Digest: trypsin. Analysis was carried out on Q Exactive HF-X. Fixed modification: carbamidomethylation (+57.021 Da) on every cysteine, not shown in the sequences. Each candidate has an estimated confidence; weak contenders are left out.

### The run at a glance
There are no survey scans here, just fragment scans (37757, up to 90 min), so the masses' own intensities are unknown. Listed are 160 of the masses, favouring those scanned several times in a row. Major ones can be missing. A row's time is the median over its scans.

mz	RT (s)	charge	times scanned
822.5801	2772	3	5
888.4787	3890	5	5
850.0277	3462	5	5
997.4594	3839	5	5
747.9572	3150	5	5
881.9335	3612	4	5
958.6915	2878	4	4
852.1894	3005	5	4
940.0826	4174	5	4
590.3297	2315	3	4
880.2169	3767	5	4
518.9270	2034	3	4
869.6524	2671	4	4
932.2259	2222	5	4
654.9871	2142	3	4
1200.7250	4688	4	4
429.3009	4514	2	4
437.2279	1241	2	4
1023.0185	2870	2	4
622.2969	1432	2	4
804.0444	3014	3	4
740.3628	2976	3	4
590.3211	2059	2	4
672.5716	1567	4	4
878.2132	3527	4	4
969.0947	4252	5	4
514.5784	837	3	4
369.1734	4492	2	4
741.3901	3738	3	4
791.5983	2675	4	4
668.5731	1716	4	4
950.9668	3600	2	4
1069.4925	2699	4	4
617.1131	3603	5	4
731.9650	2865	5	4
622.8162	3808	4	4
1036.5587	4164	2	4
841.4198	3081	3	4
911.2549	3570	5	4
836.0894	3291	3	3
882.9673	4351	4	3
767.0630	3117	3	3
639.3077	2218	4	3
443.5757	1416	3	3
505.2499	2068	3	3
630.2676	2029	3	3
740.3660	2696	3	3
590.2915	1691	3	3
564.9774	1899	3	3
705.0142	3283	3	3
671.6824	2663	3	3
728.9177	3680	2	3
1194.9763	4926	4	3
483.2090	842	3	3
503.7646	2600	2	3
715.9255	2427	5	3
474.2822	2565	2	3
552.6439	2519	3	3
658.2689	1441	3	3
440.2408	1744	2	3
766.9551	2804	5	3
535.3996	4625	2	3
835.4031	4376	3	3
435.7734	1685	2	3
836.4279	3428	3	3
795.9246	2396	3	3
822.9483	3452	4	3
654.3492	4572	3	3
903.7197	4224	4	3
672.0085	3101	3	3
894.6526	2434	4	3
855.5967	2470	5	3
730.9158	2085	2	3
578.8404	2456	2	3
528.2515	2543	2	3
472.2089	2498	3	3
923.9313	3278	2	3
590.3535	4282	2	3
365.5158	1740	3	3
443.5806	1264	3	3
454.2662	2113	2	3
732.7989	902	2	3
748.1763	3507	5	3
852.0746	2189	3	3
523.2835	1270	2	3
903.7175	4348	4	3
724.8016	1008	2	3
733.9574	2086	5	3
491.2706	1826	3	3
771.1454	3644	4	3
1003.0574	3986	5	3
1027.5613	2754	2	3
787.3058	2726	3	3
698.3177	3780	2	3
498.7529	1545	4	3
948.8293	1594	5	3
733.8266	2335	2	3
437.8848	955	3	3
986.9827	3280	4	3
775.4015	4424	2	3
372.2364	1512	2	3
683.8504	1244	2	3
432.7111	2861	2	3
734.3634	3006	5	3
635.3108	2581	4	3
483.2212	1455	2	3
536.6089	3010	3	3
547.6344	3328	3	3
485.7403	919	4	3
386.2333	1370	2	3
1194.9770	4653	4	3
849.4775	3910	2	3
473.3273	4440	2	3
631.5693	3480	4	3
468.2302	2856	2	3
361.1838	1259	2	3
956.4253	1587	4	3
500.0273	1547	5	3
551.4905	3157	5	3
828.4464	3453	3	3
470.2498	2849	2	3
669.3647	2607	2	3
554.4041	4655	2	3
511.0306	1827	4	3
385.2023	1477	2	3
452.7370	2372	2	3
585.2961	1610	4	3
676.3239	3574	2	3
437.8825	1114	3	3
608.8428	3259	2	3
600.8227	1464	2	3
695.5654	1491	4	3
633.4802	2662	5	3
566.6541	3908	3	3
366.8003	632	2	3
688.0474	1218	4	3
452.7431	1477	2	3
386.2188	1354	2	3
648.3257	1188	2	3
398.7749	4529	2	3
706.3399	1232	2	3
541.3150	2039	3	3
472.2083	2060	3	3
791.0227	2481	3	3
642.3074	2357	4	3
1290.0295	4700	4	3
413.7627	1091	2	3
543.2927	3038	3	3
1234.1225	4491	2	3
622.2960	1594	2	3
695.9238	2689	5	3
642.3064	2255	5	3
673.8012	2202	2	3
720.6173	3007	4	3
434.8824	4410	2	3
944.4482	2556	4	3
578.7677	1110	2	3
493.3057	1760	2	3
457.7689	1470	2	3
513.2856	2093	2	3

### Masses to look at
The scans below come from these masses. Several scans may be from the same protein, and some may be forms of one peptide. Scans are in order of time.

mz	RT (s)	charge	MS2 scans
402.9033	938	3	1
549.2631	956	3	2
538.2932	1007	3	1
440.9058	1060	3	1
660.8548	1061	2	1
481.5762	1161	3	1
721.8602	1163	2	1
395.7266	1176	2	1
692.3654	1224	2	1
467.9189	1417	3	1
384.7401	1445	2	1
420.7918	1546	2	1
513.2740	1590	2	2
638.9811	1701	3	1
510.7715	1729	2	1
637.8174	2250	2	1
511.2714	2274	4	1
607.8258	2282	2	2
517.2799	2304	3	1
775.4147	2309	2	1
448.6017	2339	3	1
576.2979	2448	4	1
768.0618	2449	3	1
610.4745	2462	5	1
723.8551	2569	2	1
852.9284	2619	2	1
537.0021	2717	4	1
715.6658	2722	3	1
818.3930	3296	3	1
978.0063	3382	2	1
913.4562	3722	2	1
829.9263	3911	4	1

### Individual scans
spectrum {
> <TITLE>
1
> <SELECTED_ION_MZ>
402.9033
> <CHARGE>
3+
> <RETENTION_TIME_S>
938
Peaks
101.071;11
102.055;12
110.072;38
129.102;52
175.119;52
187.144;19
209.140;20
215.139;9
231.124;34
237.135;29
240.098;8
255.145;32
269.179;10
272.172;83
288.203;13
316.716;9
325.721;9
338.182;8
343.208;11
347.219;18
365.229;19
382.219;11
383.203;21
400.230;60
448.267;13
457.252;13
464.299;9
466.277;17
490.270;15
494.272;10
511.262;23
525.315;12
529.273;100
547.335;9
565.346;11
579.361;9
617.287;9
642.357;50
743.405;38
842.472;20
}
Peaks accounted for: y1 (175.119), y2 (272.172), y3 (400.230), y4 (529.273), y5 (642.357), y6 (743.405), y7 (842.472), y8²⁺ (490.270), b3 (365.229), b4 (464.299), b5 (565.346), y2-NH3 (255.145), y3-H2O (382.219), y3-NH3 (383.203), y4-H2O (511.262), b3-H2O (347.219), b5-H2O (547.335), int(TL-CO) (187.144), int(HV-CO) (209.140), int(TL) (215.139), int(HV) (237.135), int(HVT) (338.182), int(KHVT) (466.277), imm(Q) (101.071), imm(E) (102.055), imm(H) (110.072)
Plausible peptides:
#1 VKHVTLEQPR 99%

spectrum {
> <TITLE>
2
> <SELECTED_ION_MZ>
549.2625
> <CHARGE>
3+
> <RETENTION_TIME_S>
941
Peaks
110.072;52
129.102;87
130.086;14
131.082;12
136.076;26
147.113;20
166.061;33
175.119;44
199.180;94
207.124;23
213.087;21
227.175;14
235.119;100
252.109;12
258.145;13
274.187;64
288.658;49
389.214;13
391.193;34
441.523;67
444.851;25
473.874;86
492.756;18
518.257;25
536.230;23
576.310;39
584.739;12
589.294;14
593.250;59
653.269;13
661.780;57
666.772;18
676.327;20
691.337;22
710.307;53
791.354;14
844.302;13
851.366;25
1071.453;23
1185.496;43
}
Peaks accounted for: y1 (175.119), y3 (391.193), y5 (576.310), y5²⁺ (288.658), y6 (691.337), y7 (851.366), y9 (1071.453), y9²⁺ (536.230), y10 (1185.496), y10²⁺ (593.250), y11²⁺ (661.780), y11³⁺ (441.523), y12²⁺ (710.307), y12³⁺ (473.874), b2 (227.175), y10-NH3²⁺ (584.739), y11-NH3²⁺ (653.269), a2 (199.180), int(PH-CO) (207.124), int(PH) (235.119), int(HN) (252.109), imm(H) (110.072), imm(Y) (136.076)
Plausible peptides:
#1 LIPHNGYCDGKSER 99%

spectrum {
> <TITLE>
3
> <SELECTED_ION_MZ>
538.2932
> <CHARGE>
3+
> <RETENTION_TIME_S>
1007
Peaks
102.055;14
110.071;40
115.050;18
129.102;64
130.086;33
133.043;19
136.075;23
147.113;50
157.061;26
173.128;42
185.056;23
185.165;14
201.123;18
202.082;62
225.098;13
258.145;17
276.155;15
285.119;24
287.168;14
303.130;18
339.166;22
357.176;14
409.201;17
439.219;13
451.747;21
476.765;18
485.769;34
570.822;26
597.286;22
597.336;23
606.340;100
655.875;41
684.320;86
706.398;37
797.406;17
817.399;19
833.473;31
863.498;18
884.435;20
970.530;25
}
Peaks accounted for: y1 (147.113), y7 (833.473), y8 (970.530), y8²⁺ (485.769), y10²⁺ (570.822), y11²⁺ (606.340), y12²⁺ (655.875), y13²⁺ (706.398), b2 (202.082), b3 (303.130), y1-H2O (129.102), y1-NH3 (130.086), y8-H2O²⁺ (476.765), y11-H2O²⁺ (597.336), b2-NH3 (185.056), b3-H2O (285.119), int(TV-CO) (173.128), int(TV) (201.123), int(EK) (258.145), imm(E) (102.055), imm(H) (110.071)
Plausible peptides:
#1 SNTVAGIHTEKNTLK 99%

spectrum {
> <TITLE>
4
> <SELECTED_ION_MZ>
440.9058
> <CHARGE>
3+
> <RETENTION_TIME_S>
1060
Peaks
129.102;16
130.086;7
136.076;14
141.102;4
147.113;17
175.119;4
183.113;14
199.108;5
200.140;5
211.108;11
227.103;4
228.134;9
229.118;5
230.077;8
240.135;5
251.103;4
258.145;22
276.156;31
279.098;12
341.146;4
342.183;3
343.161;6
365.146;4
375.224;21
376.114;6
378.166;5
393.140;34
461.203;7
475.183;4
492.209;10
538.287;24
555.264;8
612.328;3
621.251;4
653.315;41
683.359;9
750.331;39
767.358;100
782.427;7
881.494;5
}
Peaks accounted for: y1 (175.119), y4 (555.264), y5 (683.359), y5²⁺ (342.183), y6 (782.427), y7 (881.494), y10²⁺ (612.328), b2 (227.103), b3 (341.146), a2 (199.108)
Plausible peptides:
#1 PENVVVKDQHR 90%

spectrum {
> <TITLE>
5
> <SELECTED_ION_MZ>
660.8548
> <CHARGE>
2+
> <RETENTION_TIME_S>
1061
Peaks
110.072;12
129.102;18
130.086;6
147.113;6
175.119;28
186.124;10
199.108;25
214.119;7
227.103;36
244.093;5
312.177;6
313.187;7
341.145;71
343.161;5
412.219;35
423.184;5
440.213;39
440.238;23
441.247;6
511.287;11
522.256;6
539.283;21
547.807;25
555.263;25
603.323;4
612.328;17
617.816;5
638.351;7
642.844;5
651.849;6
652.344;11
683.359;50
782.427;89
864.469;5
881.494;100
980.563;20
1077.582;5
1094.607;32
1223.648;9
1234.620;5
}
Same neutral mass as scan 4, at another charge and at about the same time. Recurring here: scan 4's b2, b3, y1, y4, y5, y6, y7 and y10²⁺.
Peaks accounted for: y1 (175.119), y2 (312.177), y3 (440.238), y4 (555.263), y5 (683.359), y6 (782.427), y7 (881.494), y8 (980.563), y9 (1094.607), y9²⁺ (547.807), y10 (1223.648), y10²⁺ (612.328), b2 (227.103), b3 (341.145), b4 (440.213), b5 (539.283), b6 (638.351), y7-NH3 (864.469), y9-NH3 (1077.582), y10-H2O²⁺ (603.323), b4-NH3 (423.184), b5-NH3 (522.256), a2 (199.108), a4 (412.219), a5 (511.287), precursor-H2O²⁺ (651.849), precursor-NH3²⁺ (652.344), int(NV-CO) (186.124), int(NV) (214.119), int(EN) (244.093), int(NVV) (313.187), int(ENV) (343.161), imm(H) (110.072)
Plausible peptides:
#1 PENVVVKDQHR 99%

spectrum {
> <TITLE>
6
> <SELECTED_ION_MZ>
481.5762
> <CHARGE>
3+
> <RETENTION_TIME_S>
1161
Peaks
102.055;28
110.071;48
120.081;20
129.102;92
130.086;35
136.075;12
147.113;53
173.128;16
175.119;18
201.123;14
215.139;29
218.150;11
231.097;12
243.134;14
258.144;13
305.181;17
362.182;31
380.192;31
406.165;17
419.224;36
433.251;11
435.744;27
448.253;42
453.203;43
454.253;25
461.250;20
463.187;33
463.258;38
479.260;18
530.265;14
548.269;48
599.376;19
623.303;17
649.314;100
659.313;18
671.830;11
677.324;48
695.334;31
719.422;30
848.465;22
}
Peaks accounted for: y1 (147.113), y2 (218.150), y3 (305.181), y4 (419.224), y5 (548.269), y6 (649.314), b2 (243.134), b3 (380.192), b4 (479.260), b6 (695.334), y1-H2O (129.102), y1-NH3 (130.086), y2-NH3 (201.123), b3-H2O (362.182), b4-H2O (461.250), b6-H2O (677.324), a1 (102.055), a2 (215.139), int(TE) (231.097), imm(H) (110.071)
Plausible peptides:
#1 EIHVSEVTENSAK 99%

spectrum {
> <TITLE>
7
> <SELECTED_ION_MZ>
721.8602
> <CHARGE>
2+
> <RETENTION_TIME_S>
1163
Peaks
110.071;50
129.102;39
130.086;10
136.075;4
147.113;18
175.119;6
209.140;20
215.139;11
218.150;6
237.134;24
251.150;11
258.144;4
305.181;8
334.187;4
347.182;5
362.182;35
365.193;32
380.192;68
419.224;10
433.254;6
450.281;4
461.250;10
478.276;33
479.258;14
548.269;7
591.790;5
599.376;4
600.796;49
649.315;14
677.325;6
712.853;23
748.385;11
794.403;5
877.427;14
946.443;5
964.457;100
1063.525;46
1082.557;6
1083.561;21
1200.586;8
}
The same neutral mass as scan 6, at another charge and at about the same time. The peaks in common include that scan's b3, b4, y1, y2, y3, y4, y5 and y6.
Peaks accounted for: y1 (147.113), y2 (218.150), y3 (305.181), y4 (419.224), y5 (548.269), y6 (649.315), y7 (748.385), y8 (877.427), y9 (964.457), y10 (1063.525), y11 (1200.586), y11²⁺ (600.796), b3 (380.192), b4 (479.258), b7 (794.403), y1-H2O (129.102), y1-NH3 (130.086), y9-H2O (946.443), y11-H2O²⁺ (591.790), b3-H2O (362.182), b4-H2O (461.250), b6-H2O (677.325), a2 (215.139), precursor-H2O²⁺ (712.853), int(HV-CO) (209.140), int(HV) (237.134), int(IH) (251.150), imm(H) (110.071)
Plausible peptides:
#1 EIHVSEVTENSAK 99%

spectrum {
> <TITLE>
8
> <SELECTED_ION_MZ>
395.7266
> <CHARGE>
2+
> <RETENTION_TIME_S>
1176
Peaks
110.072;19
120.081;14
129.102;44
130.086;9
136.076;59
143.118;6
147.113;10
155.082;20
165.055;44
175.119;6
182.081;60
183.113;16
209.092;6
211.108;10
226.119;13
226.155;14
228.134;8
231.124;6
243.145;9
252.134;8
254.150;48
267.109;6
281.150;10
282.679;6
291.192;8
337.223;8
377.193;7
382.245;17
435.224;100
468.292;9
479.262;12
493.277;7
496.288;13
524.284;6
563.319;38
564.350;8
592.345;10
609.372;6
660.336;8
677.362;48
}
Peaks accounted for: y1 (182.081), y2 (281.150), y4 (435.224), y5 (563.319), y6 (677.362), b2 (228.134), b6 (609.372), y6-NH3 (660.336), b2-NH3 (211.108), b5-NH3 (493.277), b6-NH3 (592.345), int(PG) (155.082), int(KP) (226.155), int(NK) (243.145), int(PGV) (254.150), int(KPGV) (382.245), imm(Y) (136.076)
Plausible peptides:
#1 LNKPGVY 98%

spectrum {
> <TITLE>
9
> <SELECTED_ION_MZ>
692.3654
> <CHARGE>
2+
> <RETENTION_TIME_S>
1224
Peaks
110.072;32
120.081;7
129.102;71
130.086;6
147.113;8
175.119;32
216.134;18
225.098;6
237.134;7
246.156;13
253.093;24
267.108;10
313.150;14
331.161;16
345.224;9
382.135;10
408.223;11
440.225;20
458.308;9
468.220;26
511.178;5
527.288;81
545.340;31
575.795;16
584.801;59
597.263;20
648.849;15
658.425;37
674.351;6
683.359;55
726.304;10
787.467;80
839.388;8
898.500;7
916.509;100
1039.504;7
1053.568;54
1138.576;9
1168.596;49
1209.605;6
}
Peaks accounted for: y1 (175.119), y2 (246.156), y3 (345.224), y4 (458.308), y5 (545.340), y6 (658.425), y7 (787.467), y8 (916.509), y9 (1053.568), y9²⁺ (527.288), y10 (1168.596), y10²⁺ (584.801), y11²⁺ (648.849), b2 (216.134), b3 (331.161), b4 (468.220), b5 (597.263), b6 (726.304), b7 (839.388), b9 (1039.504), b10 (1138.576), b11 (1209.605), y8-H2O (898.500), y10-H2O²⁺ (575.795), b3-H2O (313.150), a4 (440.225), precursor-H2O²⁺ (683.359), int(DH-CO) (225.098), int(DH) (253.093), int(HE) (267.108), int(DHE) (382.135), int(DHEE) (511.178), imm(H) (110.072)
Plausible peptides:
#1 SKDHEELSLVAR 99%

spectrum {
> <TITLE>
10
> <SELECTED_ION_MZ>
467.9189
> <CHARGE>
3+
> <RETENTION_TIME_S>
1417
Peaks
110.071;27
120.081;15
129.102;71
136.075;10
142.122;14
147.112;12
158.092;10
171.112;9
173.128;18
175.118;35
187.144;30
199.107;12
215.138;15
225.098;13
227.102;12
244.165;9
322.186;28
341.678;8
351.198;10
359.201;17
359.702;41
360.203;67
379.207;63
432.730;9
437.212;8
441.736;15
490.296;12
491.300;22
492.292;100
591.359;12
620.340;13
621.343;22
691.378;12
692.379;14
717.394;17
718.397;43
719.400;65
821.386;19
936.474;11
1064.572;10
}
Peaks accounted for: y1 (175.118), y2 (322.186), y3 (379.207), y4 (492.292), y5 (591.359), y8 (936.474), y9 (1064.572), y1-NH3 (158.092), a2 (173.128), imm(H) (110.071), imm(F) (120.081)
Plausible peptides:
#1 LSHKEDTVLGFR 99%

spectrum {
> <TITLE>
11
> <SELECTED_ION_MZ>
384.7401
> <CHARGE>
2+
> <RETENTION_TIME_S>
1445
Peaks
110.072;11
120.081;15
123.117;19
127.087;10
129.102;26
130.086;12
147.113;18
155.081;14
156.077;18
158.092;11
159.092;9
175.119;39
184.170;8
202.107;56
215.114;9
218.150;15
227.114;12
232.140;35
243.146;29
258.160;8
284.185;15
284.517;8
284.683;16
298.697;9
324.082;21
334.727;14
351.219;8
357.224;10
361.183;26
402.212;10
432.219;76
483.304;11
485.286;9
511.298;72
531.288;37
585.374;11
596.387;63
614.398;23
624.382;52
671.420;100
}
Peaks accounted for: y1 (175.119), y6 (614.398), y7 (671.420), b2 (155.081), y1-NH3 (158.092), a2 (127.087)
Plausible peptides:
#1 PGGGVLLR 45%

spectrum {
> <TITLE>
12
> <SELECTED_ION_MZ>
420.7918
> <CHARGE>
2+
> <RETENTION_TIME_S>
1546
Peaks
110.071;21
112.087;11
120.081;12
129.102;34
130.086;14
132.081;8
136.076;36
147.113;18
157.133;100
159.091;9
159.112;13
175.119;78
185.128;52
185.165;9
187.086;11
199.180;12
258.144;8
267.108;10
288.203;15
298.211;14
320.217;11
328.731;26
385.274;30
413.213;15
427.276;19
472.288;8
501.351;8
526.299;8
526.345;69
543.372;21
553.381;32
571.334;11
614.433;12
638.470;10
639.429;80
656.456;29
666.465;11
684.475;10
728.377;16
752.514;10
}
Peaks accounted for: y1 (175.119), y2 (288.203), y4 (543.372), y5 (656.456), y5²⁺ (328.731), b2 (185.128), b3 (298.211), b5 (553.381), b6 (666.465), y3-NH3 (427.276), y4-NH3 (526.345), y5-NH3 (639.429), y5-NH3²⁺ (320.217), a2 (157.133), a6 (638.470), imm(R-NH3) (112.087)
Plausible peptides:
#1 IALVRLR 45%
#2 AILVRLR 25%
#3 AILIRVR 10%

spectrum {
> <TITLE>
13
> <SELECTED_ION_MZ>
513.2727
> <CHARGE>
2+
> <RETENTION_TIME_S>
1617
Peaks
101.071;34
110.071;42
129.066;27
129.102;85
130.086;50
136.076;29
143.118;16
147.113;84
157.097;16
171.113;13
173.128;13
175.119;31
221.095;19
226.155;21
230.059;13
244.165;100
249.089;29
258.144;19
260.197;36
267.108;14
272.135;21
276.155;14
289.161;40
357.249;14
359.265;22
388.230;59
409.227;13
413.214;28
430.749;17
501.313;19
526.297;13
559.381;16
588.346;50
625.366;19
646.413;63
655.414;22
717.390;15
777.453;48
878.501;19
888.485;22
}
Peaks accounted for: y1 (147.113), y2 (260.197), y3 (359.265), y5 (559.381), y6 (646.413), y7 (777.453), y8 (878.501), b2 (249.089), y1-H2O (129.102), y1-NH3 (130.086), y8-H2O²⁺ (430.749), a2 (221.095)
Plausible peptides:
#1 M[+15.9949]TMSTVVLK 99%

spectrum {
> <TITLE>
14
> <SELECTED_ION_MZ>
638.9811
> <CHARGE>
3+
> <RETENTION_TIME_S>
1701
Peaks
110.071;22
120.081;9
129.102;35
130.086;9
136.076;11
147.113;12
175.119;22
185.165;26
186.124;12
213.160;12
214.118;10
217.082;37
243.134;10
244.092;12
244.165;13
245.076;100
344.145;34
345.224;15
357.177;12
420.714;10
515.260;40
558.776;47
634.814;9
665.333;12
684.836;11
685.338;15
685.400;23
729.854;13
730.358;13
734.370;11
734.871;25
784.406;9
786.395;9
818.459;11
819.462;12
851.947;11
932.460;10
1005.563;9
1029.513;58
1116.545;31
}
Peaks accounted for: y1 (175.119), y3 (345.224), y6 (685.400), y8 (932.460), y9 (1029.513), y9²⁺ (515.260), y10 (1116.545), y10²⁺ (558.776), y12²⁺ (665.333), y13²⁺ (729.854), y14²⁺ (786.395), b2 (245.076), b3 (344.145), a2 (217.082), int(VL-CO) (185.165), int(NV-CO) (186.124), int(VL) (213.160), int(NV) (214.118), int(LE) (243.134), int(EN) (244.092), int(LEN) (357.177), y13²⁺+i (730.358)
Plausible peptides:
#1 DEVLENVSPSCPKDAVR 99%

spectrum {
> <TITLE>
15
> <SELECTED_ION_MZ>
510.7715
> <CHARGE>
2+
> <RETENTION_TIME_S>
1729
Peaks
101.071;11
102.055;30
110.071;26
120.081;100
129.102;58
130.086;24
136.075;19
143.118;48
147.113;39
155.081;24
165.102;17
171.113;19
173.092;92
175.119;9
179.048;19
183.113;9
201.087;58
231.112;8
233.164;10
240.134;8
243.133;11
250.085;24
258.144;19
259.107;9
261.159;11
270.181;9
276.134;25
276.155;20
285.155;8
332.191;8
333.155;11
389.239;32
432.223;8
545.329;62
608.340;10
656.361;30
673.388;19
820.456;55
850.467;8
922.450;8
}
Peaks accounted for: y1 (147.113), y2 (276.155), y3 (389.239), y5 (545.329), y6 (673.388), y7 (820.456), b2 (201.087), y1-H2O (129.102), y1-NH3 (130.086), y2-H2O (258.144), y6-NH3 (656.361), a2 (173.092), int(LE) (243.133), int(GVL) (270.181), int(FQ) (276.134), int(QGV) (285.155), int(FQG) (333.155), int(FQGV) (432.223), imm(Q) (101.071), imm(E) (102.055), imm(F) (120.081)
Plausible peptides:
#1 AEFQGVLEK 99%

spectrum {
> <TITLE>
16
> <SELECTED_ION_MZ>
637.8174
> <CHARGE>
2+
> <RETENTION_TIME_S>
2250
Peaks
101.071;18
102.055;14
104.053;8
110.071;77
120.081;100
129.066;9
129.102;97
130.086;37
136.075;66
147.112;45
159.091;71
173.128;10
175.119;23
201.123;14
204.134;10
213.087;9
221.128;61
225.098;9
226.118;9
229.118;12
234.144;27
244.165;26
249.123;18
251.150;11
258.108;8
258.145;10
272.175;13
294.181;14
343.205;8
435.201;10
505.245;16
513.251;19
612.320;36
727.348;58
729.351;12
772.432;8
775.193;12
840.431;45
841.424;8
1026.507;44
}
Peaks accounted for: y1 (175.119), y4 (513.251), y5 (612.320), y6 (727.348), y7 (840.431), y8 (1026.507), b2 (249.123), b3 (435.201), y8-NH3²⁺ (505.245), a2 (221.128), int(LD-CO) (201.123), int(SH) (225.098), int(LD) (229.118), imm(H) (110.071), imm(F) (120.081), imm(W) (159.091)
Plausible peptides:
#1 TFWLDVSHNR 99%

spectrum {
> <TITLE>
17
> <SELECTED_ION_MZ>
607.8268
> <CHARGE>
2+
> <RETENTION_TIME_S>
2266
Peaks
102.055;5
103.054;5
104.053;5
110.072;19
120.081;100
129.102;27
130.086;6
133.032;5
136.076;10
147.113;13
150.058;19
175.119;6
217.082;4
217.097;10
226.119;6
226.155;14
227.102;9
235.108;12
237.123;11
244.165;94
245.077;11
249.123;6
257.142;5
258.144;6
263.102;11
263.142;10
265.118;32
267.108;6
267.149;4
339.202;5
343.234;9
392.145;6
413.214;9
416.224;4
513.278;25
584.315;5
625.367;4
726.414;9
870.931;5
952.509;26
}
Peaks accounted for: y1 (150.058), y2 (263.142), b7 (726.414), b9 (952.509), imm(E) (102.055), imm(M) (104.053)
Plausible peptides:
#1 KAPQLTSPELM 75%

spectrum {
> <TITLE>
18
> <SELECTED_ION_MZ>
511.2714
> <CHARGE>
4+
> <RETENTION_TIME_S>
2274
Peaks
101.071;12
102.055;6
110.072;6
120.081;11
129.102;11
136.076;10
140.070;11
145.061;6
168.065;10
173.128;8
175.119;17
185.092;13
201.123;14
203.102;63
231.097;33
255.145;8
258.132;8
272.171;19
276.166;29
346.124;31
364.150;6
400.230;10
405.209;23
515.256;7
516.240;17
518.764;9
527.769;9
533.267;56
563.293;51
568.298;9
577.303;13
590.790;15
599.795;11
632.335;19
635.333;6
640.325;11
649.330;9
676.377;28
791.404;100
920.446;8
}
Peaks accounted for: y1 (175.119), y2 (276.166), y3 (405.209), y4 (533.267), y5 (632.335), b2 (145.061), b11²⁺ (599.795), b12²⁺ (649.330), y4-H2O (515.256), y4-NH3 (516.240), y4-H2O²⁺ (258.132), b11-H2O²⁺ (590.790), b12-H2O²⁺ (640.325), imm(Q) (101.071), imm(E) (102.055), imm(H) (110.072), imm(F) (120.081)
Plausible peptides:
#1 GSPSQDKHLFTVLVQETR 90%

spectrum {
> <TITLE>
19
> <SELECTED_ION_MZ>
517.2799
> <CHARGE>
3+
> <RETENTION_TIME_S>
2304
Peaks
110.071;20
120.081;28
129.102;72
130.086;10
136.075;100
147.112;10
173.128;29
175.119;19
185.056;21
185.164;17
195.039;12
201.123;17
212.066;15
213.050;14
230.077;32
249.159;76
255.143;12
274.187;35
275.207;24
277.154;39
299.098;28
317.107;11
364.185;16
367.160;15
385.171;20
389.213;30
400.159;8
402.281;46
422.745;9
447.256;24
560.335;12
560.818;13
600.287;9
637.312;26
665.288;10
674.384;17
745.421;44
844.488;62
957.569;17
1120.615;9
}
Peaks accounted for: y1 (147.112), y2 (275.207), y4 (447.256), y5 (560.335), y6 (674.384), y7 (745.421), y8 (844.488), y8²⁺ (422.745), y9 (957.569), y10 (1120.615), y10²⁺ (560.818), b2 (230.077), b3 (317.107), y1-H2O (129.102), y1-NH3 (130.086), b2-H2O (212.066), b2-NH3 (213.050), b3-H2O (299.098), int(SI-CO) (173.128), int(SI) (201.123), int(IY-CO) (249.159), int(IY) (277.154), int(SIY) (364.185), imm(Y) (136.075)
Plausible peptides:
#1 DNSIYIVANIGDKK 99%

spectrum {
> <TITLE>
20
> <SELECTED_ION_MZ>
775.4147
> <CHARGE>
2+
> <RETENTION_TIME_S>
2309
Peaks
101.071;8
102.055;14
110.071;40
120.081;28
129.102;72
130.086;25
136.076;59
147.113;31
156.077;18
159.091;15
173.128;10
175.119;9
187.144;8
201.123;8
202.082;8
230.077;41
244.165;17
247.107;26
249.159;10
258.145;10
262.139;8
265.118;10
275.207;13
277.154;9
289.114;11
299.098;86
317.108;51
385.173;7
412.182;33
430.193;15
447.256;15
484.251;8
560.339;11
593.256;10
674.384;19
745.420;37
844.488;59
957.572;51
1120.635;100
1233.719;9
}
Same neutral mass as scan 19, at another charge and at about the same time. Shared peaks include that scan's y2, y4, y5, y6, y7, y8, y9 and y10.
Peaks accounted for: y1 (147.113), y2 (275.207), y4 (447.256), y5 (560.339), y6 (674.384), y7 (745.420), y8 (844.488), y9 (957.572), y10 (1120.635), y11 (1233.719), b2 (230.077), b3 (317.108), b4 (430.193), b5 (593.256), y1-H2O (129.102), y1-NH3 (130.086), b3-H2O (299.098), b4-H2O (412.182), a2 (202.082), a3 (289.114), int(SI-CO) (173.128), int(SI) (201.123), int(IY-CO) (249.159), int(IY) (277.154), imm(Y) (136.076)
Plausible peptides:
#1 DNSIYIVANIGDKK 99%

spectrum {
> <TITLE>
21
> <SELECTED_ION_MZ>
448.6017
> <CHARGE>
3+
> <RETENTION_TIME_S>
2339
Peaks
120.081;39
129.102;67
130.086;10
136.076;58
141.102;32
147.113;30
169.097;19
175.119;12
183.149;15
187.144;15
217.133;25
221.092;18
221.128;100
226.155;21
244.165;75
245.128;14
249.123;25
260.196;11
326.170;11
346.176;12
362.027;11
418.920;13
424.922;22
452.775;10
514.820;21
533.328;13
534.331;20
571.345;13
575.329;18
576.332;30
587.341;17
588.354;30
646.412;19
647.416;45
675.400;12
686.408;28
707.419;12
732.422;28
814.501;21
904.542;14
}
Peaks accounted for: y1 (147.113), y2 (244.165), y5 (587.341), y6 (686.408), y7 (814.501), y9²⁺ (514.820), y10²⁺ (588.354), y11³⁺ (424.922), b2 (169.097), y1-H2O (129.102), y1-NH3 (130.086), y2-H2O (226.155), a2 (141.102), int(PFT) (346.176), imm(F) (120.081)
Plausible peptides:
#1 APFTLKVETLPK 99%

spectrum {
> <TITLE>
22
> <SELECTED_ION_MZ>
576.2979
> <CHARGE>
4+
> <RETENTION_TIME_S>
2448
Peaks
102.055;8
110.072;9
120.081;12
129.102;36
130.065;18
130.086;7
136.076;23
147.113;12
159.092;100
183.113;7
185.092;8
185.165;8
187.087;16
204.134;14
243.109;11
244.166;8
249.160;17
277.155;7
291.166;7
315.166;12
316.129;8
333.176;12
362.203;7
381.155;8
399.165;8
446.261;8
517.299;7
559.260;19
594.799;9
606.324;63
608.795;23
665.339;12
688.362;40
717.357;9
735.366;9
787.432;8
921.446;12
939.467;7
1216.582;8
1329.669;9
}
Peaks accounted for: y1 (147.113), y2 (204.134), y3 (333.176), y4 (446.261), y5 (517.299), y7 (688.362), y8 (787.432), b2 (277.155), b9²⁺ (559.260), b10 (1216.582), b10²⁺ (608.795), b11 (1329.669), b11²⁺ (665.339), y1-H2O (129.102), y1-NH3 (130.086), y3-H2O (315.166), a2 (249.160), int(GNA) (243.109), imm(E) (102.055), imm(H) (110.072), imm(Y) (136.076), imm(W) (159.092)
Plausible peptides:
#1 YLKTEHESEVLWVGNAIEGK 99%

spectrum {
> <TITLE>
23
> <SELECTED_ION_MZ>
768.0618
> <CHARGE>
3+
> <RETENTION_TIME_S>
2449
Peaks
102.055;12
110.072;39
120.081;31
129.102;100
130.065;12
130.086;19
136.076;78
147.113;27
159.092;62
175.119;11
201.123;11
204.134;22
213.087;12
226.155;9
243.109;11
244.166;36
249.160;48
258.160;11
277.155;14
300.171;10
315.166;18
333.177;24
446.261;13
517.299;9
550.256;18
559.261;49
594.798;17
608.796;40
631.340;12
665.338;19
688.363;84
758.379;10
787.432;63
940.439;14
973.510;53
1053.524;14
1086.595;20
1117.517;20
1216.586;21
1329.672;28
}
Same neutral mass as scan 22, at another charge and at about the same time. Recurring here: that scan's b11²⁺, y1, y2, y3, y4, y5, y7 and y8.
Peaks accounted for: y1 (147.113), y2 (204.134), y3 (333.177), y4 (446.261), y5 (517.299), y6 (631.340), y7 (688.363), y8 (787.432), y9 (973.510), y10 (1086.595), b2 (277.155), b9 (1117.517), b9²⁺ (559.261), b10 (1216.586), b10²⁺ (608.796), b11 (1329.672), b11²⁺ (665.338), b12²⁺ (758.379), y1-H2O (129.102), y1-NH3 (130.086), y3-H2O (315.166), b9-H2O²⁺ (550.256), a2 (249.160), int(GNA) (243.109), int(LW) (300.171), imm(E) (102.055), imm(H) (110.072), imm(Y) (136.076), imm(W) (159.092)
Plausible peptides:
#1 YLKTEHESEVLWVGNAIEGK 99%

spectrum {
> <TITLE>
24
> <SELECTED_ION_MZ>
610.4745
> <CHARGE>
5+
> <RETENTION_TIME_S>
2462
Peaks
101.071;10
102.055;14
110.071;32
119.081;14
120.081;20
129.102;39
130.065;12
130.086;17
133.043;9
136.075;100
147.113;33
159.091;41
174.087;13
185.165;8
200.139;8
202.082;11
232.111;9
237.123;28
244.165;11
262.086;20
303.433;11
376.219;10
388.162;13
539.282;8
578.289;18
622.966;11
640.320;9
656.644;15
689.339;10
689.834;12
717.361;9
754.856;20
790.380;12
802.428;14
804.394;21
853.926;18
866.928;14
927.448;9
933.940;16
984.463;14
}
Peaks accounted for: y1 (147.113), y3 (376.219), y4 (539.282), y6 (790.380), y7 (927.448), y11²⁺ (689.339), y12²⁺ (754.856), y13²⁺ (804.394), y14²⁺ (853.926), y15²⁺ (933.940), y15³⁺ (622.966), y16²⁺ (984.463), y16³⁺ (656.644), b2 (202.082), b3 (388.162), y1-H2O (129.102), y1-NH3 (130.086), a2 (174.087), int(TC) (262.086), imm(Q) (101.071), imm(E) (102.055), imm(H) (110.071), imm(C(cam)) (133.043), imm(Y) (136.075), imm(W) (159.091)
Plausible peptides:
#1 NSWQEGDTYTCVVMHEALHNHYTQK 99%

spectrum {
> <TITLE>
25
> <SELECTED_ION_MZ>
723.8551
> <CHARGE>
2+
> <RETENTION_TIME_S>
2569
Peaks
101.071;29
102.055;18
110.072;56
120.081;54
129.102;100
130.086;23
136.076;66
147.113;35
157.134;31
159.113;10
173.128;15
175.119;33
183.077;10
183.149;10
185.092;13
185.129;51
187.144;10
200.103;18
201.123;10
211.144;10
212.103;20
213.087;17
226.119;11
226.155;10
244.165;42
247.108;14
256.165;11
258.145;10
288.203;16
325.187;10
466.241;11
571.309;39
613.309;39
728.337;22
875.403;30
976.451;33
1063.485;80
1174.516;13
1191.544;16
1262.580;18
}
Peaks accounted for: y1 (175.119), y3 (466.241), y4 (613.309), y5 (728.337), y6 (875.403), y7 (976.451), y8 (1063.485), y9 (1191.544), y10 (1262.580), b2 (185.129), b3 (256.165), y9-NH3 (1174.516), a2 (157.134), int(AQ) (200.103), imm(Q) (101.071), imm(F) (120.081), imm(Y) (136.076)
Plausible peptides:
#1 LAAQSTFDFYQR 99%

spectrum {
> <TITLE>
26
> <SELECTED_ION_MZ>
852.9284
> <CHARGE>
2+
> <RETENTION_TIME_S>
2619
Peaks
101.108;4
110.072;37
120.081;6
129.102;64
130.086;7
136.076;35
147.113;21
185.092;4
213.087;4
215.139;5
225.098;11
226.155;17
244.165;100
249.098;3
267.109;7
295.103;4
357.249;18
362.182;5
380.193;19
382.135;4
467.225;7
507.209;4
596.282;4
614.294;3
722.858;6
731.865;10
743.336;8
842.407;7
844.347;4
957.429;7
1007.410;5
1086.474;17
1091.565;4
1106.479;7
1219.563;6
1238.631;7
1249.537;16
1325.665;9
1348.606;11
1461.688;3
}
Peaks accounted for: y1 (147.113), y2 (244.165), y3 (357.249), y9 (1091.565), y10 (1238.631), y11 (1325.665), y12²⁺ (731.865), b3 (380.193), b4 (467.225), b5 (614.294), b6 (743.336), b7 (842.407), b8 (957.429), b9 (1086.474), b10 (1249.537), b11 (1348.606), b12 (1461.688), y1-H2O (129.102), y1-NH3 (130.086), y2-H2O (226.155), y12-H2O²⁺ (722.858), b3-H2O (362.182), b5-H2O (596.282), a2 (215.139), int(HS) (225.098), int(EH-H2O) (249.098), int(EH) (267.109), int(VDEY) (507.209), imm(K) (101.108), imm(H) (110.072), imm(F) (120.081), imm(Y) (136.076)
Plausible peptides:
#1 IEHSFEVDEYVLPK 99%

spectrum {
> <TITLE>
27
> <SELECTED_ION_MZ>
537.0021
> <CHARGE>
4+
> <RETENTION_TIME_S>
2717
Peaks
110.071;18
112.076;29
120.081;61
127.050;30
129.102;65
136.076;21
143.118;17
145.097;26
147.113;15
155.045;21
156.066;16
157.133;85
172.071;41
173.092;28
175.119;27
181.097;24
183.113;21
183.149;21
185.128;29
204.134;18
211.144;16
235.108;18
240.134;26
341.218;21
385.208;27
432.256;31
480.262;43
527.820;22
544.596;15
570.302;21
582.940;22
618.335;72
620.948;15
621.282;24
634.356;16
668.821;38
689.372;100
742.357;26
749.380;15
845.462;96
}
Peaks accounted for: y1 (175.119), y4 (570.302), y10²⁺ (668.821), y11²⁺ (742.357), y14³⁺ (620.948), b2 (172.071), b2-NH3 (155.045), imm(H) (110.071), imm(F) (120.081), y14³⁺+i (621.282)
Plausible peptides:
#1 GNLDDFFHRDKDDFFTR 90%

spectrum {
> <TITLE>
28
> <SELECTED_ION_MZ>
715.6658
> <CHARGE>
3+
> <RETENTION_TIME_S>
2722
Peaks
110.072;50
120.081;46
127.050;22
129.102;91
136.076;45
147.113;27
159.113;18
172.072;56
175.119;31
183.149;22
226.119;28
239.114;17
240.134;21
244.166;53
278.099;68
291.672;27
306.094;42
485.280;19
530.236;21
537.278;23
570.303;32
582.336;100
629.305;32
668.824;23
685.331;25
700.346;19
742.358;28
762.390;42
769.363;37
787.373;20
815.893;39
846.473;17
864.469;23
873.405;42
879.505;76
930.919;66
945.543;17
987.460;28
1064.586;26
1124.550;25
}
Same neutral mass as scan 27, in a different charge state and at about the same time. The peaks in common include that scan's b2, y1, y4, y10²⁺ and y11²⁺.
Peaks accounted for: y1 (175.119), y4 (570.303), y5 (685.331), y10²⁺ (668.824), y11²⁺ (742.358), y12²⁺ (815.893), y13²⁺ (873.405), y14²⁺ (930.919), y15²⁺ (987.460), b2 (172.072), imm(H) (110.072), imm(F) (120.081)
Plausible peptides:
#1 GNLDDFFHRDKDDFFTR 99%
Apparently also in the isolation window: HTFSGVASVESSSGEAFHVGKTPIVGQPSIPGGPVR, 5+, precursor 715.97. Ions: b2 (239.114), y5 (485.280), b5 (530.236), y6 (582.336), b6 (629.305), b7 (700.346), b8 (787.373), y9 (879.505), y11 (1064.586)

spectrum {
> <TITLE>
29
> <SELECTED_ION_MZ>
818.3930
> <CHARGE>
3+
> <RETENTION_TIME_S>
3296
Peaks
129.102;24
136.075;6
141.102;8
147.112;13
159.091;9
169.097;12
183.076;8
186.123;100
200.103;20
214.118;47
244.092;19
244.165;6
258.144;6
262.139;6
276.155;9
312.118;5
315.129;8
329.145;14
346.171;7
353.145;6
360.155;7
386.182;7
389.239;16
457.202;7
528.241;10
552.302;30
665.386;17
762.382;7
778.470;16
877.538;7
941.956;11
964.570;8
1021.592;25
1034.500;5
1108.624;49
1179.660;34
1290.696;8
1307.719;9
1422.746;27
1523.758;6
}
Peaks accounted for: y1 (147.112), y2 (262.139), y14 (1523.758), y14²⁺ (762.382), y17²⁺ (941.956), y19²⁺ (1034.500), b2 (200.103), b3 (386.182), y1-H2O (129.102), b2-NH3 (183.076), imm(W) (159.091)
Plausible peptides:
#1 AQWANPFDPSKTEEGSSFLVDK 90%
Apparently also in the isolation window: NVDQASGSVLLYLEK, 2+, precursor 818.43. Ions: b2 (214.118), y2 (276.155), b3 (329.145), y3 (389.239), b4 (457.202), b5 (528.241), y4 (552.302), y5 (665.386), y6 (778.470), y7 (877.538), y8 (964.570), y9 (1021.592), y10 (1108.624), y11 (1179.660), y12 (1307.719), y13 (1422.746)

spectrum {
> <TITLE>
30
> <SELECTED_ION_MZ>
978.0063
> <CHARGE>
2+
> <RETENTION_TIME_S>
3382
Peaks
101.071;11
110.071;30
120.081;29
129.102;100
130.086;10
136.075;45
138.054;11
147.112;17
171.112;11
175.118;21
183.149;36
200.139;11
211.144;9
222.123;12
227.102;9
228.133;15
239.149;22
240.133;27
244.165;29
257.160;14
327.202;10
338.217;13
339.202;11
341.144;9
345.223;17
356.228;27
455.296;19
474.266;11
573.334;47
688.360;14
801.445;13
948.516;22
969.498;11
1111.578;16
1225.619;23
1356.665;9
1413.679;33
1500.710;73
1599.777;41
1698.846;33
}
Peaks accounted for: y1 (175.118), y3 (345.223), y4 (474.266), y5 (573.334), y6 (688.360), y7 (801.445), y8 (948.516), y9 (1111.578), y10 (1225.619), y11 (1356.665), y12 (1413.679), y13 (1500.710), y14 (1599.777), y15 (1698.846), b2 (257.160), b3 (356.228), b4 (455.296), b2-H2O (239.149), b2-NH3 (240.133), b3-H2O (338.217), b3-NH3 (339.202), precursor-NH3²⁺ (969.498), int(LG) (171.112), int(QV-CO) (200.139), int(QV) (228.133), int(QVV) (327.202), imm(Q) (101.071), imm(F) (120.081), imm(Y) (136.075)
Plausible peptides:
#1 KQVVSGMNYFLDVELGR 99%

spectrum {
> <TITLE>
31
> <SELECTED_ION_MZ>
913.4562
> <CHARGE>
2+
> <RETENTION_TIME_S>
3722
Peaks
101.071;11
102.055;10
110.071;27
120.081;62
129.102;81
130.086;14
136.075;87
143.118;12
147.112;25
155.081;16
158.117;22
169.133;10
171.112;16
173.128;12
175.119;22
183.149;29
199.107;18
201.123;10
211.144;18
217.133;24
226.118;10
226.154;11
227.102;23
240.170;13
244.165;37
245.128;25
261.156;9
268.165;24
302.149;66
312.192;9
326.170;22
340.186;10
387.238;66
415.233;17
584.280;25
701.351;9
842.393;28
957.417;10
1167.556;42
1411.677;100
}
Peaks accounted for: y1 (175.119), y7 (842.393), y8 (957.417), y10 (1167.556), y10²⁺ (584.280), y12 (1411.677), b2 (245.128), b3 (302.149), b4 (415.233), a2 (217.133), a4 (387.238), int(GI-CO) (143.118), int(PG) (155.081), int(GI) (171.112), int(IP-CO) (183.149), int(IP) (211.144), int(PGI) (268.165), int(PLD) (326.170), imm(E) (102.055), imm(H) (110.071), imm(F) (120.081)
Plausible peptides:
#1 FPGIPFPLDAAVECHR 90%

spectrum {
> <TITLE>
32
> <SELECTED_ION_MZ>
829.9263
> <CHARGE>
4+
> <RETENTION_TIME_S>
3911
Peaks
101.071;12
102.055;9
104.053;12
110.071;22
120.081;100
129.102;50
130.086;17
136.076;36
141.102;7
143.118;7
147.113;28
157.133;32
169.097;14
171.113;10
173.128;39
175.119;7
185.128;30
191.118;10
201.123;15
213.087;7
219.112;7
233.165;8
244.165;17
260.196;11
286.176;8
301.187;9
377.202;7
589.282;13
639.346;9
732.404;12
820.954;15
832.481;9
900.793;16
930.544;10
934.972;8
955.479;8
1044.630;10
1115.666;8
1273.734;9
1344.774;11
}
Peaks accounted for: y1 (147.113), y2 (260.196), y11²⁺ (639.346), y16²⁺ (934.972), y24³⁺ (900.793), b2 (185.128), b3 (286.176), y1-H2O (129.102), y1-NH3 (130.086), a2 (157.133), int(PA-CO) (141.102), int(PA) (169.097), imm(H) (110.071), imm(F) (120.081), imm(Y) (136.076)
Plausible peptides:
#1 AITPAYPANHADIIFDITDGNLRDSFDIIK 60%

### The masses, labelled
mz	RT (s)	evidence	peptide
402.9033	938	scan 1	VKHVTLEQPR
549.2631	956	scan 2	LIPHNGYCDGKSER
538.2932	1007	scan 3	SNTVAGIHTEKNTLK
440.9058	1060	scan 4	PENVVVKDQHR
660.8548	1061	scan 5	PENVVVKDQHR
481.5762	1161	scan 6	EIHVSEVTENSAK
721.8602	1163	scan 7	EIHVSEVTENSAK
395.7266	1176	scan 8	LNKPGVY
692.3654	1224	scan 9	SKDHEELSLVAR
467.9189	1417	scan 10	LSHKEDTVLGFR
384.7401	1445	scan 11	PGGGVLLR (only a guess)
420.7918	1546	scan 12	IALVRLR (only a guess)
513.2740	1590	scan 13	M[+15.9949]TMSTVVLK
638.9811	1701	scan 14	DEVLENVSPSCPKDAVR
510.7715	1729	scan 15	AEFQGVLEK
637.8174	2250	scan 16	TFWLDVSHNR
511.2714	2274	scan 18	GSPSQDKHLFTVLVQETR
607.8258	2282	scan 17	KAPQLTSPELM (uncertain)
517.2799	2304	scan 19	DNSIYIVANIGDKK
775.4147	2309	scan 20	DNSIYIVANIGDKK
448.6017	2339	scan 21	APFTLKVETLPK
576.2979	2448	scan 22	YLKTEHESEVLWVGNAIEGK
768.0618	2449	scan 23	YLKTEHESEVLWVGNAIEGK
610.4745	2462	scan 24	NSWQEGDTYTCVVMHEALHNHYTQK
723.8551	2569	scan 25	LAAQSTFDFYQR
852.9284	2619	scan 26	IEHSFEVDEYVLPK
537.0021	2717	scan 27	GNLDDFFHRDKDDFFTR
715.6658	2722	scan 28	GNLDDFFHRDKDDFFTR
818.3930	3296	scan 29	AQWANPFDPSKTEEGSSFLVDK
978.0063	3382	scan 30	KQVVSGMNYFLDVELGR
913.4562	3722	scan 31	FPGIPFPLDAAVECHR
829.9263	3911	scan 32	AITPAYPANHADIIFDITDGNLRDSFDIIK (uncertain)